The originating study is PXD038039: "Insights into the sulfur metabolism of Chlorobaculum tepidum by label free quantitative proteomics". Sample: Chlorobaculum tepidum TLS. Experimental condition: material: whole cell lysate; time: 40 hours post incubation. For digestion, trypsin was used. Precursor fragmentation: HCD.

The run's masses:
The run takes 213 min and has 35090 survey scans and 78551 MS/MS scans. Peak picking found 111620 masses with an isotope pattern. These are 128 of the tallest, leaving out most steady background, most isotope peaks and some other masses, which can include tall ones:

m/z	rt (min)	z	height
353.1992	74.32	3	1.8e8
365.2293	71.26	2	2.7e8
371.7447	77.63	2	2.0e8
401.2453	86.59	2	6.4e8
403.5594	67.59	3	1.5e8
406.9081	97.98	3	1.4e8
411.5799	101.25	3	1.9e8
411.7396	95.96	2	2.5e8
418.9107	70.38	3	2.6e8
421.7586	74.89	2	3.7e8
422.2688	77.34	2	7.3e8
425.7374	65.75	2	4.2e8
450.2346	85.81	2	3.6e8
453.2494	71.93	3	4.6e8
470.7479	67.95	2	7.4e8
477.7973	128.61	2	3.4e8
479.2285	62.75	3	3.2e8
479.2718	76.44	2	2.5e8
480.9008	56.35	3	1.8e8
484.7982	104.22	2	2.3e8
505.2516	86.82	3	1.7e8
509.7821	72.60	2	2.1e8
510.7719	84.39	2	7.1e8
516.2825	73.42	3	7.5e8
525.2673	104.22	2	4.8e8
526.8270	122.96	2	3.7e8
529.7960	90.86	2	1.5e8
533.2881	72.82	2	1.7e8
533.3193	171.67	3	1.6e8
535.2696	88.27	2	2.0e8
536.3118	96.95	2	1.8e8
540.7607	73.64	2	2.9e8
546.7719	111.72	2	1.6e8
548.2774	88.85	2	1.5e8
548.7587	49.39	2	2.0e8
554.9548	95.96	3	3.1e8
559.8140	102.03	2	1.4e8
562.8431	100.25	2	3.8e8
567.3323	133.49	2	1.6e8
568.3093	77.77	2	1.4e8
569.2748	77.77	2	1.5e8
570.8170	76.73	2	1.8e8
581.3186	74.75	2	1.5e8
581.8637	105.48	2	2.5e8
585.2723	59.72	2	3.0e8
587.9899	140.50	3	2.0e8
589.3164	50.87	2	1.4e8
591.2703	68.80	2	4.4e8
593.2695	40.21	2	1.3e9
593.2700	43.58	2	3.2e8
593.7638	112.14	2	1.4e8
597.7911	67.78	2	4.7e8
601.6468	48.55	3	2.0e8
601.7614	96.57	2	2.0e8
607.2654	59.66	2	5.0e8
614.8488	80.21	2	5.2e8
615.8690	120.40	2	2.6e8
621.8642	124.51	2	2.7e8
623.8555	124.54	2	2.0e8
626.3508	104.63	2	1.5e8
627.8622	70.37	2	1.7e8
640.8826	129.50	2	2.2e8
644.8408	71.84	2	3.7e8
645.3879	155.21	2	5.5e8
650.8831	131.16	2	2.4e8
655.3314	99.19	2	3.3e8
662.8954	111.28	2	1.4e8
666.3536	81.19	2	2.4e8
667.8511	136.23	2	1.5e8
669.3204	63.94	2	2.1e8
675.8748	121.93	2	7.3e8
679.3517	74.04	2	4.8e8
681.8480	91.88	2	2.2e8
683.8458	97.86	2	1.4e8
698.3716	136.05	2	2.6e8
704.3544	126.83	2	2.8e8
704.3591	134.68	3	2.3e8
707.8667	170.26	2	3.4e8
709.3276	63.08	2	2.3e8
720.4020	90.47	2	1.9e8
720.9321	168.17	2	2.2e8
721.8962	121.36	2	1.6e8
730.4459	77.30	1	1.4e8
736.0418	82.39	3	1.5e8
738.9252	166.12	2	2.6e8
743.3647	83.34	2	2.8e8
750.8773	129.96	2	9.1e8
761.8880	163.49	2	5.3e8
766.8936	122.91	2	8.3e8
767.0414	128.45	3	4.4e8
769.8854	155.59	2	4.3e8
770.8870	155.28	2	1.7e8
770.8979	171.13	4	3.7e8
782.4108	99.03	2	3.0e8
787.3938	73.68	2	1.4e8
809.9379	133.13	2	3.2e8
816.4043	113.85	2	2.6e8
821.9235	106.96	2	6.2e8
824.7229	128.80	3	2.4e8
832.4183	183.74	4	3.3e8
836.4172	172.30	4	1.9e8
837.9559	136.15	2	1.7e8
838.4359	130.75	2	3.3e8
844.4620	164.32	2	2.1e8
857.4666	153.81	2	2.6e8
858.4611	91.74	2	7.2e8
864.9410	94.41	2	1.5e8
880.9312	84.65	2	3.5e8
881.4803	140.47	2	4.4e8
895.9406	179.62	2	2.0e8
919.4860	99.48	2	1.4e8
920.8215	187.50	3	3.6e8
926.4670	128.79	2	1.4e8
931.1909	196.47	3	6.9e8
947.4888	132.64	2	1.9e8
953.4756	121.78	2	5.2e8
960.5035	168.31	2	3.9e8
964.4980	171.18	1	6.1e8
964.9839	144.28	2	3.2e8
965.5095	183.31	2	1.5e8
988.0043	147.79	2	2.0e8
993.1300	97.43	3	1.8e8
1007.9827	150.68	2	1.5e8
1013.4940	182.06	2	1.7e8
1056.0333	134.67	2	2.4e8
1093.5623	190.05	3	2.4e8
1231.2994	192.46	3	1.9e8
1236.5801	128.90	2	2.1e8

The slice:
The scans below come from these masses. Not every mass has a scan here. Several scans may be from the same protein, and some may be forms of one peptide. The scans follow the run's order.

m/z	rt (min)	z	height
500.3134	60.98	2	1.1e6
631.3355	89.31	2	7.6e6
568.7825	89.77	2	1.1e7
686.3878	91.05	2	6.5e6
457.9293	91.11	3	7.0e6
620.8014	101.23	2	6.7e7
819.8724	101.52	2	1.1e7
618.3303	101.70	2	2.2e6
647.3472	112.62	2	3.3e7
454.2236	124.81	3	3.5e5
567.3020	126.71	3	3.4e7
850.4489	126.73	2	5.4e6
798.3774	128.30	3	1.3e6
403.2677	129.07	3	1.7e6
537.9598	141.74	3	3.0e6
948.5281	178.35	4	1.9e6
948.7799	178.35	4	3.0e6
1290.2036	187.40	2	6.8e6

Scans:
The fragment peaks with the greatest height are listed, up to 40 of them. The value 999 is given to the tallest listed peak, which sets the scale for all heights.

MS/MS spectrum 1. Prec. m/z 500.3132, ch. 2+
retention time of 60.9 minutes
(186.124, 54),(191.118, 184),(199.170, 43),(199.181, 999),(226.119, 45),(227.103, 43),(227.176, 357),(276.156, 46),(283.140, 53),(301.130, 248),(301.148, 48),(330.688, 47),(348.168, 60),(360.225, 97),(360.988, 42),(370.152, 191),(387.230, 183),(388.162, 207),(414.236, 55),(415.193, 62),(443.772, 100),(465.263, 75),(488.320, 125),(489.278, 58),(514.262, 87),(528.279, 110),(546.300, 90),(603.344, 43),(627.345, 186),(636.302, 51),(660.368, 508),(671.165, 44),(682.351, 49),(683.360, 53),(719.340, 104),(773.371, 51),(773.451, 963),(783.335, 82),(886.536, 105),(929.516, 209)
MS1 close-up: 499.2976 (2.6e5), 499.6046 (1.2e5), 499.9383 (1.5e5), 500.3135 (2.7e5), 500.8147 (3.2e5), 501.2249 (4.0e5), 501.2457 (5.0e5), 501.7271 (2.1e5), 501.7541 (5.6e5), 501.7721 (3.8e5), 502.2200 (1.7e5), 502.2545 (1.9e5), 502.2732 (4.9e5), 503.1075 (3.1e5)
Suggested sequence: IILGDKNVK
Confidence: secure, 99%
Interpreted peaks: 360.225: y3 | 488.320: y4 | 603.344: y5 | 660.368: y6 | 330.688: y6²⁺ | 773.451: y7 | 387.230: y7²⁺ | 886.536: y8 | 443.772: y8²⁺ | 227.176: b2 | 199.181: a2 | 414.236: int. LGDK | 415.193: int. GDKN

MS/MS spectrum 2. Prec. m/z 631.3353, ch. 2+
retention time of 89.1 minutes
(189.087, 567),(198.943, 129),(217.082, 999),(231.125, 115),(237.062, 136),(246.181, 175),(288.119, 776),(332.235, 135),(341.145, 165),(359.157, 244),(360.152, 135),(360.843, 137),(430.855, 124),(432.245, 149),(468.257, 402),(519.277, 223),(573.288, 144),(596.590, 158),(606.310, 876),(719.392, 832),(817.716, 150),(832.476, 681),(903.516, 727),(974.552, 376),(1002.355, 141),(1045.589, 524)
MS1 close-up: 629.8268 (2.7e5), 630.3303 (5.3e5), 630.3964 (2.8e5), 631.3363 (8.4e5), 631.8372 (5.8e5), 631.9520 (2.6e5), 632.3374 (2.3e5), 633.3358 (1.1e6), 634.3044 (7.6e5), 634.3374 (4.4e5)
Suggested sequence: SEAAALLSSGEVK
Confidence: secure, 99%
Interpreted peaks: 246.181: y2 | 432.245: y4 | 519.277: y5 | 606.310: y6 | 719.392: y7 | 832.476: y8 | 903.516: y9 | 974.552: y10 | 1045.589: y11 | 217.082: b2 | 288.119: b3 | 359.157: b4 | 341.145: b4-H2O | 189.087: a2

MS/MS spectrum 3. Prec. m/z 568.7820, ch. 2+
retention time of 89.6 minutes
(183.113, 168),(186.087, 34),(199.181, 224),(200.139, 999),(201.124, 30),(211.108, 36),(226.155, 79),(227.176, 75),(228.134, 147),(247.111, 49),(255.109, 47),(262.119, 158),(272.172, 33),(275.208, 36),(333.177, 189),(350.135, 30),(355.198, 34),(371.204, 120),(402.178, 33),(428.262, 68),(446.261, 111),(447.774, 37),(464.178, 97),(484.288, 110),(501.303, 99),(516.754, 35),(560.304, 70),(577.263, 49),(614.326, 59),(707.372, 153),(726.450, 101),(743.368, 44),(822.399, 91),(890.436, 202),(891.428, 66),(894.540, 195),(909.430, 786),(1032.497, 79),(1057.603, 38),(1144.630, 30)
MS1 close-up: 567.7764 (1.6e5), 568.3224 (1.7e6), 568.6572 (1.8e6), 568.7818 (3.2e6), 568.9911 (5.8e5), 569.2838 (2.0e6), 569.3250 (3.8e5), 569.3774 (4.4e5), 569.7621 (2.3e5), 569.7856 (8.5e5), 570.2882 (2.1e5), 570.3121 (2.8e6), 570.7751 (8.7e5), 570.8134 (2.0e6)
Suggested sequence: NISDFNIGEK
Confidence: secure, 99%
Interpreted peaks: 333.177: y3 | 446.261: y4 | 560.304: y5 | 707.372: y6 | 822.399: y7 | 909.430: y8 | 228.134: b2 | 577.263: b5 | 891.428: y8-H2O | 211.108: b2-NH3 | 200.139: a2 | 183.113: int. IS-H2O | 201.124: int. IS | 262.119: int. FN | 350.135: int. SDF | 464.178: int. SDFN
Probable second peptide in the scan: IIFNASYPAPKPEKK [z=3] - 227.176: b2 | 275.208: y2 | 501.303: y4 | 726.450: y6 | 894.540: y8 | 1057.603: y9 | 1144.630: y10

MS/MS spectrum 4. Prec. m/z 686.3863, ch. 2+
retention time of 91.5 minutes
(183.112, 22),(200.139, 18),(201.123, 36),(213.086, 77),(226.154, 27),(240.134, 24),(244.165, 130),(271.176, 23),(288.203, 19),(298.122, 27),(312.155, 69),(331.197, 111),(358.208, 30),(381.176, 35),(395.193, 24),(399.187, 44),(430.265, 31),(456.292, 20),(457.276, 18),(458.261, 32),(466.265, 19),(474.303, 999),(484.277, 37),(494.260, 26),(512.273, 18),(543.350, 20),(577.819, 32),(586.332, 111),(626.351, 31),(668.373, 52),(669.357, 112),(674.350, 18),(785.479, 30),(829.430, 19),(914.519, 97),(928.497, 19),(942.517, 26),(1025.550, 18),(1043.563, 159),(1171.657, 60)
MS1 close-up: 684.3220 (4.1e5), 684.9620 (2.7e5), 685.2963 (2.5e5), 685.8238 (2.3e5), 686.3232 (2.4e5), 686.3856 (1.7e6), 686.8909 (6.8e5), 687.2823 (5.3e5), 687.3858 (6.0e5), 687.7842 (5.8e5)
Suggested sequence: SLKEEELIVSPK
Confidence: probable, 90%
Interpreted peaks: 244.165: y2 | 331.197: y3 | 430.265: y4 | 543.350: y5 | 785.479: y7 | 914.519: y8 | 1043.563: y9 | 1171.657: y10 | 586.332: y10²⁺ | 201.123: b2 | 458.261: b4 | 829.430: b7 | 942.517: b8 | 226.154: y2-H2O | 1025.550: y9-H2O | 577.819: y10-NH3²⁺ | 183.112: b2-H2O

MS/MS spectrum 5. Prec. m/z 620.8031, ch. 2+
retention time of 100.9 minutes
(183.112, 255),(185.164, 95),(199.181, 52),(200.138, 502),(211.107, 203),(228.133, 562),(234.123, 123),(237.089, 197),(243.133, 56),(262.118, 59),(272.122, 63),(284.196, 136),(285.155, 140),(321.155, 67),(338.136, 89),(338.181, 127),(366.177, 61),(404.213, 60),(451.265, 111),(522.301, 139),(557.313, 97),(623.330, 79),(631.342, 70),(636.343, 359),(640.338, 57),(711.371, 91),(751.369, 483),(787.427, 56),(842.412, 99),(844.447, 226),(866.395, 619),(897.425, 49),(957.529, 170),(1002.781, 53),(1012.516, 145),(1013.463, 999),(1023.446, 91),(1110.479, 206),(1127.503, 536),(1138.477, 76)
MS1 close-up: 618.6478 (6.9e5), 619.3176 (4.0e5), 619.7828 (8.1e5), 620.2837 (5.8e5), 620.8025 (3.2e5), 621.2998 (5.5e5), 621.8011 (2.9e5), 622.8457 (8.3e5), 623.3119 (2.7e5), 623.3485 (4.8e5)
Suggested sequence: INFDDNALYR
Confidence: secure, 99%
Interpreted peaks: 338.181: y2 | 451.265: y3 | 522.301: y4 | 636.343: y5 | 751.369: y6 | 866.395: y7 | 1013.463: y8 | 1127.503: y9 | 228.133: b2 | 321.155: y2-NH3 | 1110.479: y9-NH3 | 211.107: b2-NH3 | 200.138: a2 | 234.123: int. NF-CO | 262.118: int. NF

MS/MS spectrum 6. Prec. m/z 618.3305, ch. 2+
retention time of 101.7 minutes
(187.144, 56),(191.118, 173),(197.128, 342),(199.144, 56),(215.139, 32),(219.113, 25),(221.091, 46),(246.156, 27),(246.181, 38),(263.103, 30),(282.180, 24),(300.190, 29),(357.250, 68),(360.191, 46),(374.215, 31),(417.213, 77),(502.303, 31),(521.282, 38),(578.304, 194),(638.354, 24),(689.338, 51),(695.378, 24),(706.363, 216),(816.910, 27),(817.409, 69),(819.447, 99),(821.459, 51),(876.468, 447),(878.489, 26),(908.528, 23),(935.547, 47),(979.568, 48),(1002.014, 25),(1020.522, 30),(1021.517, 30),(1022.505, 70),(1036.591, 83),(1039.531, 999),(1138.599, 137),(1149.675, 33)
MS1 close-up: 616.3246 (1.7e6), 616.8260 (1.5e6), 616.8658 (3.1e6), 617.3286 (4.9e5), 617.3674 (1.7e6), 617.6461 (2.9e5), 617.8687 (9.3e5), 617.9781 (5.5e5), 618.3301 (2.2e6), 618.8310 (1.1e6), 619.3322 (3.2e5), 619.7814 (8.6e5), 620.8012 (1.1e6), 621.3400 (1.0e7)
Suggested sequence: PVYGLQGFQAR
Confidence: secure, 99%
Interpreted peaks: 246.156: y2 | 374.215: y3 | 521.282: y4 | 578.304: y5 | 706.363: y6 | 819.447: y7 | 876.468: y8 | 1039.531: y9 | 1138.599: y10 | 197.128: b2 | 360.191: b3 | 417.213: b4 | 689.338: y6-NH3 | 1022.505: y9-NH3 | 221.091: int. YG

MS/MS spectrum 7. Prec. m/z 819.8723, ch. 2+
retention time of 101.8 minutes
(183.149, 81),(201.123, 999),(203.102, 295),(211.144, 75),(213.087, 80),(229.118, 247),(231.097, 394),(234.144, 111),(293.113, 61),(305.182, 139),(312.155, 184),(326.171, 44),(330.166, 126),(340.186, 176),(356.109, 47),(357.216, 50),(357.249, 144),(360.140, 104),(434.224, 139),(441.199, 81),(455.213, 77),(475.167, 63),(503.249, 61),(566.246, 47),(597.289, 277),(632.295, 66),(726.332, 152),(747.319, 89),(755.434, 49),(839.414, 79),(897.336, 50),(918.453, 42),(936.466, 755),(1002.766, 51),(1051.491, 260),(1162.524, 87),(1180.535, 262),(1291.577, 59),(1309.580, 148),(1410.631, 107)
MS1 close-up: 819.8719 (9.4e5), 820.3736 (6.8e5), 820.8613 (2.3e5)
Suggested sequence: DITEEDPLEYEASK
Confidence: secure, 99%
Interpreted peaks: 234.144: y2 | 305.182: y3 | 434.224: y4 | 597.289: y5 | 726.332: y6 | 839.414: y7 | 936.466: y8 | 1051.491: y9 | 1180.535: y10 | 1309.580: y11 | 1410.631: y12 | 229.118: b2 | 330.166: b3 | 918.453: y8-H2O | 1162.524: y10-H2O | 1291.577: y11-H2O | 312.155: b3-H2O | 441.199: b4-H2O | 201.123: a2 | 183.149: int. PL-CO | 203.102: int. TE-CO | 211.144: int. PL | 213.087: int. DP | 231.097: int. TE | 293.113: int. EY | 326.171: int. DPL | 340.186: int. PLE | 360.140: int. TEE | 455.213: int. EDPL | 475.167: int. TEED | 503.249: int. PLEY | 632.295: int. PLEYE

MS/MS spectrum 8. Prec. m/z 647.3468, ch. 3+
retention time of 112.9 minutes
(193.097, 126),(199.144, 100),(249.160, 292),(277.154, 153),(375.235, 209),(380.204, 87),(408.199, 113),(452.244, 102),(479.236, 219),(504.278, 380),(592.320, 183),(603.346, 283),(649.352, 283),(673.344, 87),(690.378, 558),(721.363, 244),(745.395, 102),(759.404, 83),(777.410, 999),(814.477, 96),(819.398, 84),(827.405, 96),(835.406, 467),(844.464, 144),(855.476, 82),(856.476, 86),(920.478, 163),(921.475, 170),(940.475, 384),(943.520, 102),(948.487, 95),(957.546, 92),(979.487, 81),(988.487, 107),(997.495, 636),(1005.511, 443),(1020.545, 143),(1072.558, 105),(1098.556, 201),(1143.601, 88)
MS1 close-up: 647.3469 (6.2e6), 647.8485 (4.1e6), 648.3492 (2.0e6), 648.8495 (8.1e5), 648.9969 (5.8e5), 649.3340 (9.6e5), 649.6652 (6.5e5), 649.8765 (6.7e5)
Suggested sequence: no confident match

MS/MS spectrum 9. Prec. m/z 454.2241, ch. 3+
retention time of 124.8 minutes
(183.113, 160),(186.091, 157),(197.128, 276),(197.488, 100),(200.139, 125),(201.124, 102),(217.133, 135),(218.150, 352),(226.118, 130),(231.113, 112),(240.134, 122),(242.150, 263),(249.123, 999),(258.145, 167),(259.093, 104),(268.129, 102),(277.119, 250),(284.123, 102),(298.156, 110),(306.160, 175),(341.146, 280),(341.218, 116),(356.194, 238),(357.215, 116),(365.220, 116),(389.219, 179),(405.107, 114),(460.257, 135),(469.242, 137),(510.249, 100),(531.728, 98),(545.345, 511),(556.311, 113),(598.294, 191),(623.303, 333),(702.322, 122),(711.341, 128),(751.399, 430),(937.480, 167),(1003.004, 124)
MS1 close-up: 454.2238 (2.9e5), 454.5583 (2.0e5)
Suggested sequence: FEFWKEEFAK
Confidence: secure, 99%
Interpreted peaks: 218.150: y2 | 365.220: y3 | 183.113: y3²⁺ | 623.303: y5 | 751.399: y6 | 937.480: y7 | 469.242: y7²⁺ | 277.119: b2 | 200.139: y2-H2O | 201.124: y2-NH3 | 598.294: y9-H2O²⁺ | 249.123: a2 | 240.134: int. KE-H2O | 258.145: int. KE | 259.093: int. EE

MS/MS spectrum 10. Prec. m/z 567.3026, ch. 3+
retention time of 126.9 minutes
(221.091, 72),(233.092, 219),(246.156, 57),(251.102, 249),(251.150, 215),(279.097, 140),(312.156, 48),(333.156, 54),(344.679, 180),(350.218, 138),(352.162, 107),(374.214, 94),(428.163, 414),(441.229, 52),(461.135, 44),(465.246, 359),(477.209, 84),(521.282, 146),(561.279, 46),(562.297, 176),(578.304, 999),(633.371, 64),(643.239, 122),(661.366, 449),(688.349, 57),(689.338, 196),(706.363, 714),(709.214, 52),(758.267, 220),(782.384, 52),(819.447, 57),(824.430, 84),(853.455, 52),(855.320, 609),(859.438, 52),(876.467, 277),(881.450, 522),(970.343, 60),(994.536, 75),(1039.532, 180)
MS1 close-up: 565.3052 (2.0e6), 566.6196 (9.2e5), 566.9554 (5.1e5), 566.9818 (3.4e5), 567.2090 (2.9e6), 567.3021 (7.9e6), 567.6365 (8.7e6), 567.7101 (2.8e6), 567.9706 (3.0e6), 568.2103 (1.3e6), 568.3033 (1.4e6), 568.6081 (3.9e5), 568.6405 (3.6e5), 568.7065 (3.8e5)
Relative to scan 6, this peptide measures about 464.24 Da heavier. The peaks in common include scan 6's y2, y3, y4, y5, y6, y7, y8 and y9. Shifted by that mass: that scan's b2 to 661.366 (b6 here), b3 to 824.430 (b7 here), b4 to 881.450 (b8 here).
Suggested sequence: IHVDPVYGLQGFQAR
Confidence: secure, 99%
Interpreted peaks: 246.156: y2 | 374.214: y3 | 521.282: y4 | 578.304: y5 | 706.363: y6 | 819.447: y7 | 876.467: y8 | 1039.532: y9 | 251.150: b2 | 350.218: b3 | 465.246: b4 | 562.297: b5 | 661.366: b6 | 824.430: b7 | 881.450: b8 | 441.229: b8²⁺ | 994.536: b9 | 561.279: y5-NH3 | 689.338: y6-NH3 | 859.438: y8-NH3 | 633.371: a6 | 853.455: a8 | 221.091: int. YG | 312.156: int. VDP | 333.156: int. QGF | 352.162: int. HVD

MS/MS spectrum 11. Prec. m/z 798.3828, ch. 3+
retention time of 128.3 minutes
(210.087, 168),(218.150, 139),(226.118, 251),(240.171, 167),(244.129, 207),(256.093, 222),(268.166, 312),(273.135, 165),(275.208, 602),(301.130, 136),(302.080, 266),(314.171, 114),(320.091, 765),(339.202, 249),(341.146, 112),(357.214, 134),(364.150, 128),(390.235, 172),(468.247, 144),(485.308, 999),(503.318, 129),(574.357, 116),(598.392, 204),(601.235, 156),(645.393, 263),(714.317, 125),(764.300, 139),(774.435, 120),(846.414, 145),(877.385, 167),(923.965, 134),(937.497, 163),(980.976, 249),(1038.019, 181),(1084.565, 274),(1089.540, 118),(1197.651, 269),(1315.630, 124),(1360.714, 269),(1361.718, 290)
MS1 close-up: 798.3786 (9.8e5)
Suggested sequence: DGM(ox)IDGQYHYLFYEAALDKK
Confidence: probable, 90%
Interpreted peaks: 275.208: y2 | 390.235: y3 | 503.318: y4 | 574.357: y5 | 645.393: y6 | 774.435: y7 | 937.497: y8 | 1084.565: y9 | 1197.651: y10 | 1360.714: y11 | 980.976: y16²⁺ | 320.091: b3 | 485.308: y4-H2O | 256.093: b3-CH4SO | 302.080: b3-H2O | 244.129: int. DK | 273.135: int. YH-CO | 301.130: int. YH | 357.214: int. LDK | 364.150: int. YEA | 1361.718: y11+i

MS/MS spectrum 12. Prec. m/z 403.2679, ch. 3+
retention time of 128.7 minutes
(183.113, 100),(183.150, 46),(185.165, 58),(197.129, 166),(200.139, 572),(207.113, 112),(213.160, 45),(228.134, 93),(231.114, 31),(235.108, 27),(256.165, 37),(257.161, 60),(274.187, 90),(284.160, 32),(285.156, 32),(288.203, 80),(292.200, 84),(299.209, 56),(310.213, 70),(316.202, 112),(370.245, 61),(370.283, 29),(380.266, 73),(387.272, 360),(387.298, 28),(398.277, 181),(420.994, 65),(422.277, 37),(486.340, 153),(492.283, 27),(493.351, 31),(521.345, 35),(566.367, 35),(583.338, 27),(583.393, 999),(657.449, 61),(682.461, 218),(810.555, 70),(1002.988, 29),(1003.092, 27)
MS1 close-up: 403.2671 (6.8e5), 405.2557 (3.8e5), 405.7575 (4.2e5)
Suggested sequence: NIGLKVPVIVR
Confidence: secure, 99%
Interpreted peaks: 274.187: y2 | 387.272: y3 | 486.340: y4 | 583.393: y5 | 292.200: y5²⁺ | 682.461: y6 | 810.555: y7 | 228.134: b2 | 285.156: b3 | 370.245: y3-NH3 | 566.367: y5-NH3 | 200.139: a2 | 257.161: a3 | 185.165: int. VI-CO | 197.129: int. VP | 213.160: int. VI | 299.209: int. GLK | 310.213: int. PVI | 398.277: int. GLKV

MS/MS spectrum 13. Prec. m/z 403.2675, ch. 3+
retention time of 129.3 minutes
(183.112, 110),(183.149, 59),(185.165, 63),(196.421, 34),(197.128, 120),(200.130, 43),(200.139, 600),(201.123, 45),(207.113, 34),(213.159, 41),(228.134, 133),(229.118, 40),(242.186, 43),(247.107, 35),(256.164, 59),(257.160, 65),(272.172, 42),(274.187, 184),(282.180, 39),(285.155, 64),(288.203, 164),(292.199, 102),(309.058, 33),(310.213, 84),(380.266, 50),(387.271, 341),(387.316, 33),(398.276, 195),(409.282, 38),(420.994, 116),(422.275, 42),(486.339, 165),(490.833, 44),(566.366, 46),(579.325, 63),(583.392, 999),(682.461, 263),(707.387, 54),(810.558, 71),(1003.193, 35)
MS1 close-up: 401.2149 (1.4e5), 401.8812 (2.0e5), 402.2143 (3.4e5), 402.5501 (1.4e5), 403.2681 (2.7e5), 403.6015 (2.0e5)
Same precursor as scan 12. The peaks in common include that scan's b3, y2, y3, y4, y5, y5²⁺, y6 and y7.
Suggested sequence: NIGLKVPVIVR
Confidence: secure, 99%
Interpreted peaks: 274.187: y2 | 387.271: y3 | 486.339: y4 | 583.392: y5 | 292.199: y5²⁺ | 682.461: y6 | 810.558: y7 | 490.833: y9²⁺ | 228.134: b2 | 285.155: b3 | 566.366: y5-NH3 | 200.139: a2 | 257.160: a3 | 185.165: int. VI-CO | 197.128: int. VP | 213.159: int. VI | 242.186: int. LK | 310.213: int. PVI | 398.276: int. GLKV | 409.282: int. VPVI

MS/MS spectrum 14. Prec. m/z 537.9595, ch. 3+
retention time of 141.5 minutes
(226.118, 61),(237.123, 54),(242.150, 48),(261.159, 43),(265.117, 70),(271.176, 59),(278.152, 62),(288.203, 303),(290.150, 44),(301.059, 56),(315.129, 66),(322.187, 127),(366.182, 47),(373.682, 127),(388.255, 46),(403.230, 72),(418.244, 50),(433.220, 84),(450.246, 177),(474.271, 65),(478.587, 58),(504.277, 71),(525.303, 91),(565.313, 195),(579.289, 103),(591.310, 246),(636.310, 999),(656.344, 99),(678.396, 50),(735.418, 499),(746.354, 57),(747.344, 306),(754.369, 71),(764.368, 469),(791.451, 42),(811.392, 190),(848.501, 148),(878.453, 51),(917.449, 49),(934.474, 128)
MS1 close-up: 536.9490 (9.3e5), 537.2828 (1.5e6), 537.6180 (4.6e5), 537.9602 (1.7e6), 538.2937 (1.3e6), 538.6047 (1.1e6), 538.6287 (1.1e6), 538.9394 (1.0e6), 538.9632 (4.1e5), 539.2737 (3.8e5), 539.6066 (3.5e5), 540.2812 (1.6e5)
Suggested sequence: KAAFFLGLQGEQFR
Confidence: secure, 99%
Interpreted peaks: 322.187: y2 | 450.246: y3 | 579.289: y4 | 290.150: y4²⁺ | 636.310: y5 | 764.368: y6 | 934.474: y8 | 271.176: b3 | 418.244: b4 | 565.313: b5 | 678.396: b6 | 735.418: b7 | 848.501: b8 | 433.220: y3-NH3 | 746.354: y6-H2O | 747.344: y6-NH3 | 373.682: y6-H2O²⁺ | 917.449: y8-NH3 | 242.150: int. LQ | 261.159: int. FL | 315.129: int. QGE | 366.182: int. AFF

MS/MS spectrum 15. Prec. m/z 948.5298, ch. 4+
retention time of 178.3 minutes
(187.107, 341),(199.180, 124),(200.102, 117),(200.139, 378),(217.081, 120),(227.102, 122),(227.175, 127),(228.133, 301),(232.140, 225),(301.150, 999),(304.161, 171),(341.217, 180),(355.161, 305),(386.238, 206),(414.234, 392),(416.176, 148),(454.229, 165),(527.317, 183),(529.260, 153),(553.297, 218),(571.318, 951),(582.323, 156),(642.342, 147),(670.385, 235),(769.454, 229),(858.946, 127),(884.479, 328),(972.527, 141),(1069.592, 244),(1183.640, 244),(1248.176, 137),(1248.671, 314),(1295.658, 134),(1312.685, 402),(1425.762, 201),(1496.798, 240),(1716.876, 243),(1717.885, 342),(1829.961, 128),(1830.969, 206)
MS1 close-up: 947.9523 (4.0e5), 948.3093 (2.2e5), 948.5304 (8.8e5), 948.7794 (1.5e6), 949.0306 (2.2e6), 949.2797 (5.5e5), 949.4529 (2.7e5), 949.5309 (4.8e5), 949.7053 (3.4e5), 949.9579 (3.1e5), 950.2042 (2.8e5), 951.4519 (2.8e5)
Suggested sequence: SVNILISEAQLKPEQVVILGYAIENGKDVVPLEGR
Confidence: secure, 99%
Interpreted peaks: 232.140: y2 | 571.318: y5 | 670.385: y6 | 769.454: y7 | 884.479: y8 | 1069.592: y10 | 1183.640: y11 | 1312.685: y12 | 1425.762: y13 | 1496.798: y14 | 1716.876: y16 | 858.946: y16²⁺ | 1829.961: y17 | 1248.176: y23²⁺ | 187.107: b2 | 301.150: b3 | 414.234: b4 | 527.317: b5 | 1295.658: y12-NH3 | 386.238: a4 | 199.180: int. IL-CO | 200.102: int. AQ | 200.139: int. NI-CO | 217.081: int. SE | 227.102: int. PE | 227.175: int. IL | 228.133: int. NI | 341.217: int. NIL | 355.161: int. PEQ | 416.176: int. SEAQ | 454.229: int. PEQV | 553.297: int. PEQVV | 1248.671: y23²⁺+i | 1717.885: y16+i | 1830.969: y17+i

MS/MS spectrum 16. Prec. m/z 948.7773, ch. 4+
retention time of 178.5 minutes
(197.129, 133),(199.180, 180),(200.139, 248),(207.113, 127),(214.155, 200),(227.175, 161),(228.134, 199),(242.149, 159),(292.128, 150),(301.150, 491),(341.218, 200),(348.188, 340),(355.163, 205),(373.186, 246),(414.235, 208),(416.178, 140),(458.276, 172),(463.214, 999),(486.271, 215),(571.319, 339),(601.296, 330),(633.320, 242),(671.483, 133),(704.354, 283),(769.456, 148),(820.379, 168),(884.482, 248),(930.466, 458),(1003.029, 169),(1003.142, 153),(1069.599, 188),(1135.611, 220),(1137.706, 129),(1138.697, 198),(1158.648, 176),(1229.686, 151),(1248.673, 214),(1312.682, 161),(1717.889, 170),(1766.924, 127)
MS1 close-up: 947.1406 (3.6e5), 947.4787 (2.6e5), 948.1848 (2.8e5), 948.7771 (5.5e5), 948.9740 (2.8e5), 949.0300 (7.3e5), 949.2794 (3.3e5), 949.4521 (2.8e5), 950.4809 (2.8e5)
Suggested sequence: SVNILISEAQLKPEQVVILGYAIEN(deam)GKDVVPLEGR
Confidence: outside chance, 30%
Also possible: SVNILISEAQLKPEQ(deam)VVILGYAIENGKDVVPLEGR - outside chance, 10%; none of these - uncertain, 60%
The doubt is over which residue is modified.
Interpreted peaks (top candidate): 571.319: y5 | 769.456: y7 | 884.482: y8 | 1069.599: y10 | 1717.889: y16 | 1248.673: y23²⁺ | 301.150: b3 | 414.235: b4 | 292.128: int. GYA | 341.218: int. NIL | 355.163: int. PEQ | 416.178: int. SEAQ

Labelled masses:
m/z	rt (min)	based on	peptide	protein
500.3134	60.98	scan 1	IILGDKNVK	sucC
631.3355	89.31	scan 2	SEAAALLSSGEVK	Hydrogenase, iron-sulfur binding protein, putative (Q8KD09)
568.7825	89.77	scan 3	NISDFNIGEK	Hydrogenase, iron-sulfur binding protein, putative (Q8KD09)
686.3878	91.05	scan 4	SLKEEELIVSPK	Helix-turn-helix type 11 domain-containing protein (Q8KDI3)
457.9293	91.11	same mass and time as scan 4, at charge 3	SLKEEELIVSPK	Helix-turn-helix type 11 domain-containing protein (Q8KDI3)
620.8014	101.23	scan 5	INFDDNALYR	sucC
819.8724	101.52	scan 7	DITEEDPLEYEASK	sucC
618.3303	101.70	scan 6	PVYGLQGFQAR	sucC
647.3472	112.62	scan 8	unlabelled	-
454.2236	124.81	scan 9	FEFWKEEFAK	Hydrogenase, iron-sulfur binding protein, putative (Q8KD09)
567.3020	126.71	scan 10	IHVDPVYGLQGFQAR	sucC
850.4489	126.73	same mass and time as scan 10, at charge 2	IHVDPVYGLQGFQAR	sucC
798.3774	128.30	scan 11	DGM(ox)IDGQYHYLFYEAALDKK	Uncharacterized protein (Q8KB89)
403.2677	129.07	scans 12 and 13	NIGLKVPVIVR	sucC
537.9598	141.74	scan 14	KAAFFLGLQGEQFR	sucC
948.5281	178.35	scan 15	SVNILISEAQLKPEQVVILGYAIENGKDVVPLEGR	Hydrogenase, iron-sulfur binding protein, putative (Q8KD09)
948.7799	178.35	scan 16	SVNILISEAQLKPEQVVILGYAIEN(deam)GKDVVPLEGR (only a guess)	Hydrogenase, iron-sulfur binding protein, putative (Q8KD09), if the peptide is right
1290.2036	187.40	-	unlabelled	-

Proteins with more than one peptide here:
- Scans 1, 5, 6, 7, 10, 12, 13 and 14: 7 peptides of Succinate--CoA ligase [ADP-forming] subunit beta (sucC, Q8KFE7). These scans cover residues 151-179, 220-229, 238-251, 308-316 and 342-352 of its 392 residues.
- Scans 2, 3, 9 and 15: 4 peptides of Hydrogenase, iron-sulfur binding protein, putative (CT1248, Q8KD09). These scans cover residues 9-21, 86-130 and 156-165 of its 276 residues. Scan 16 may belong here too.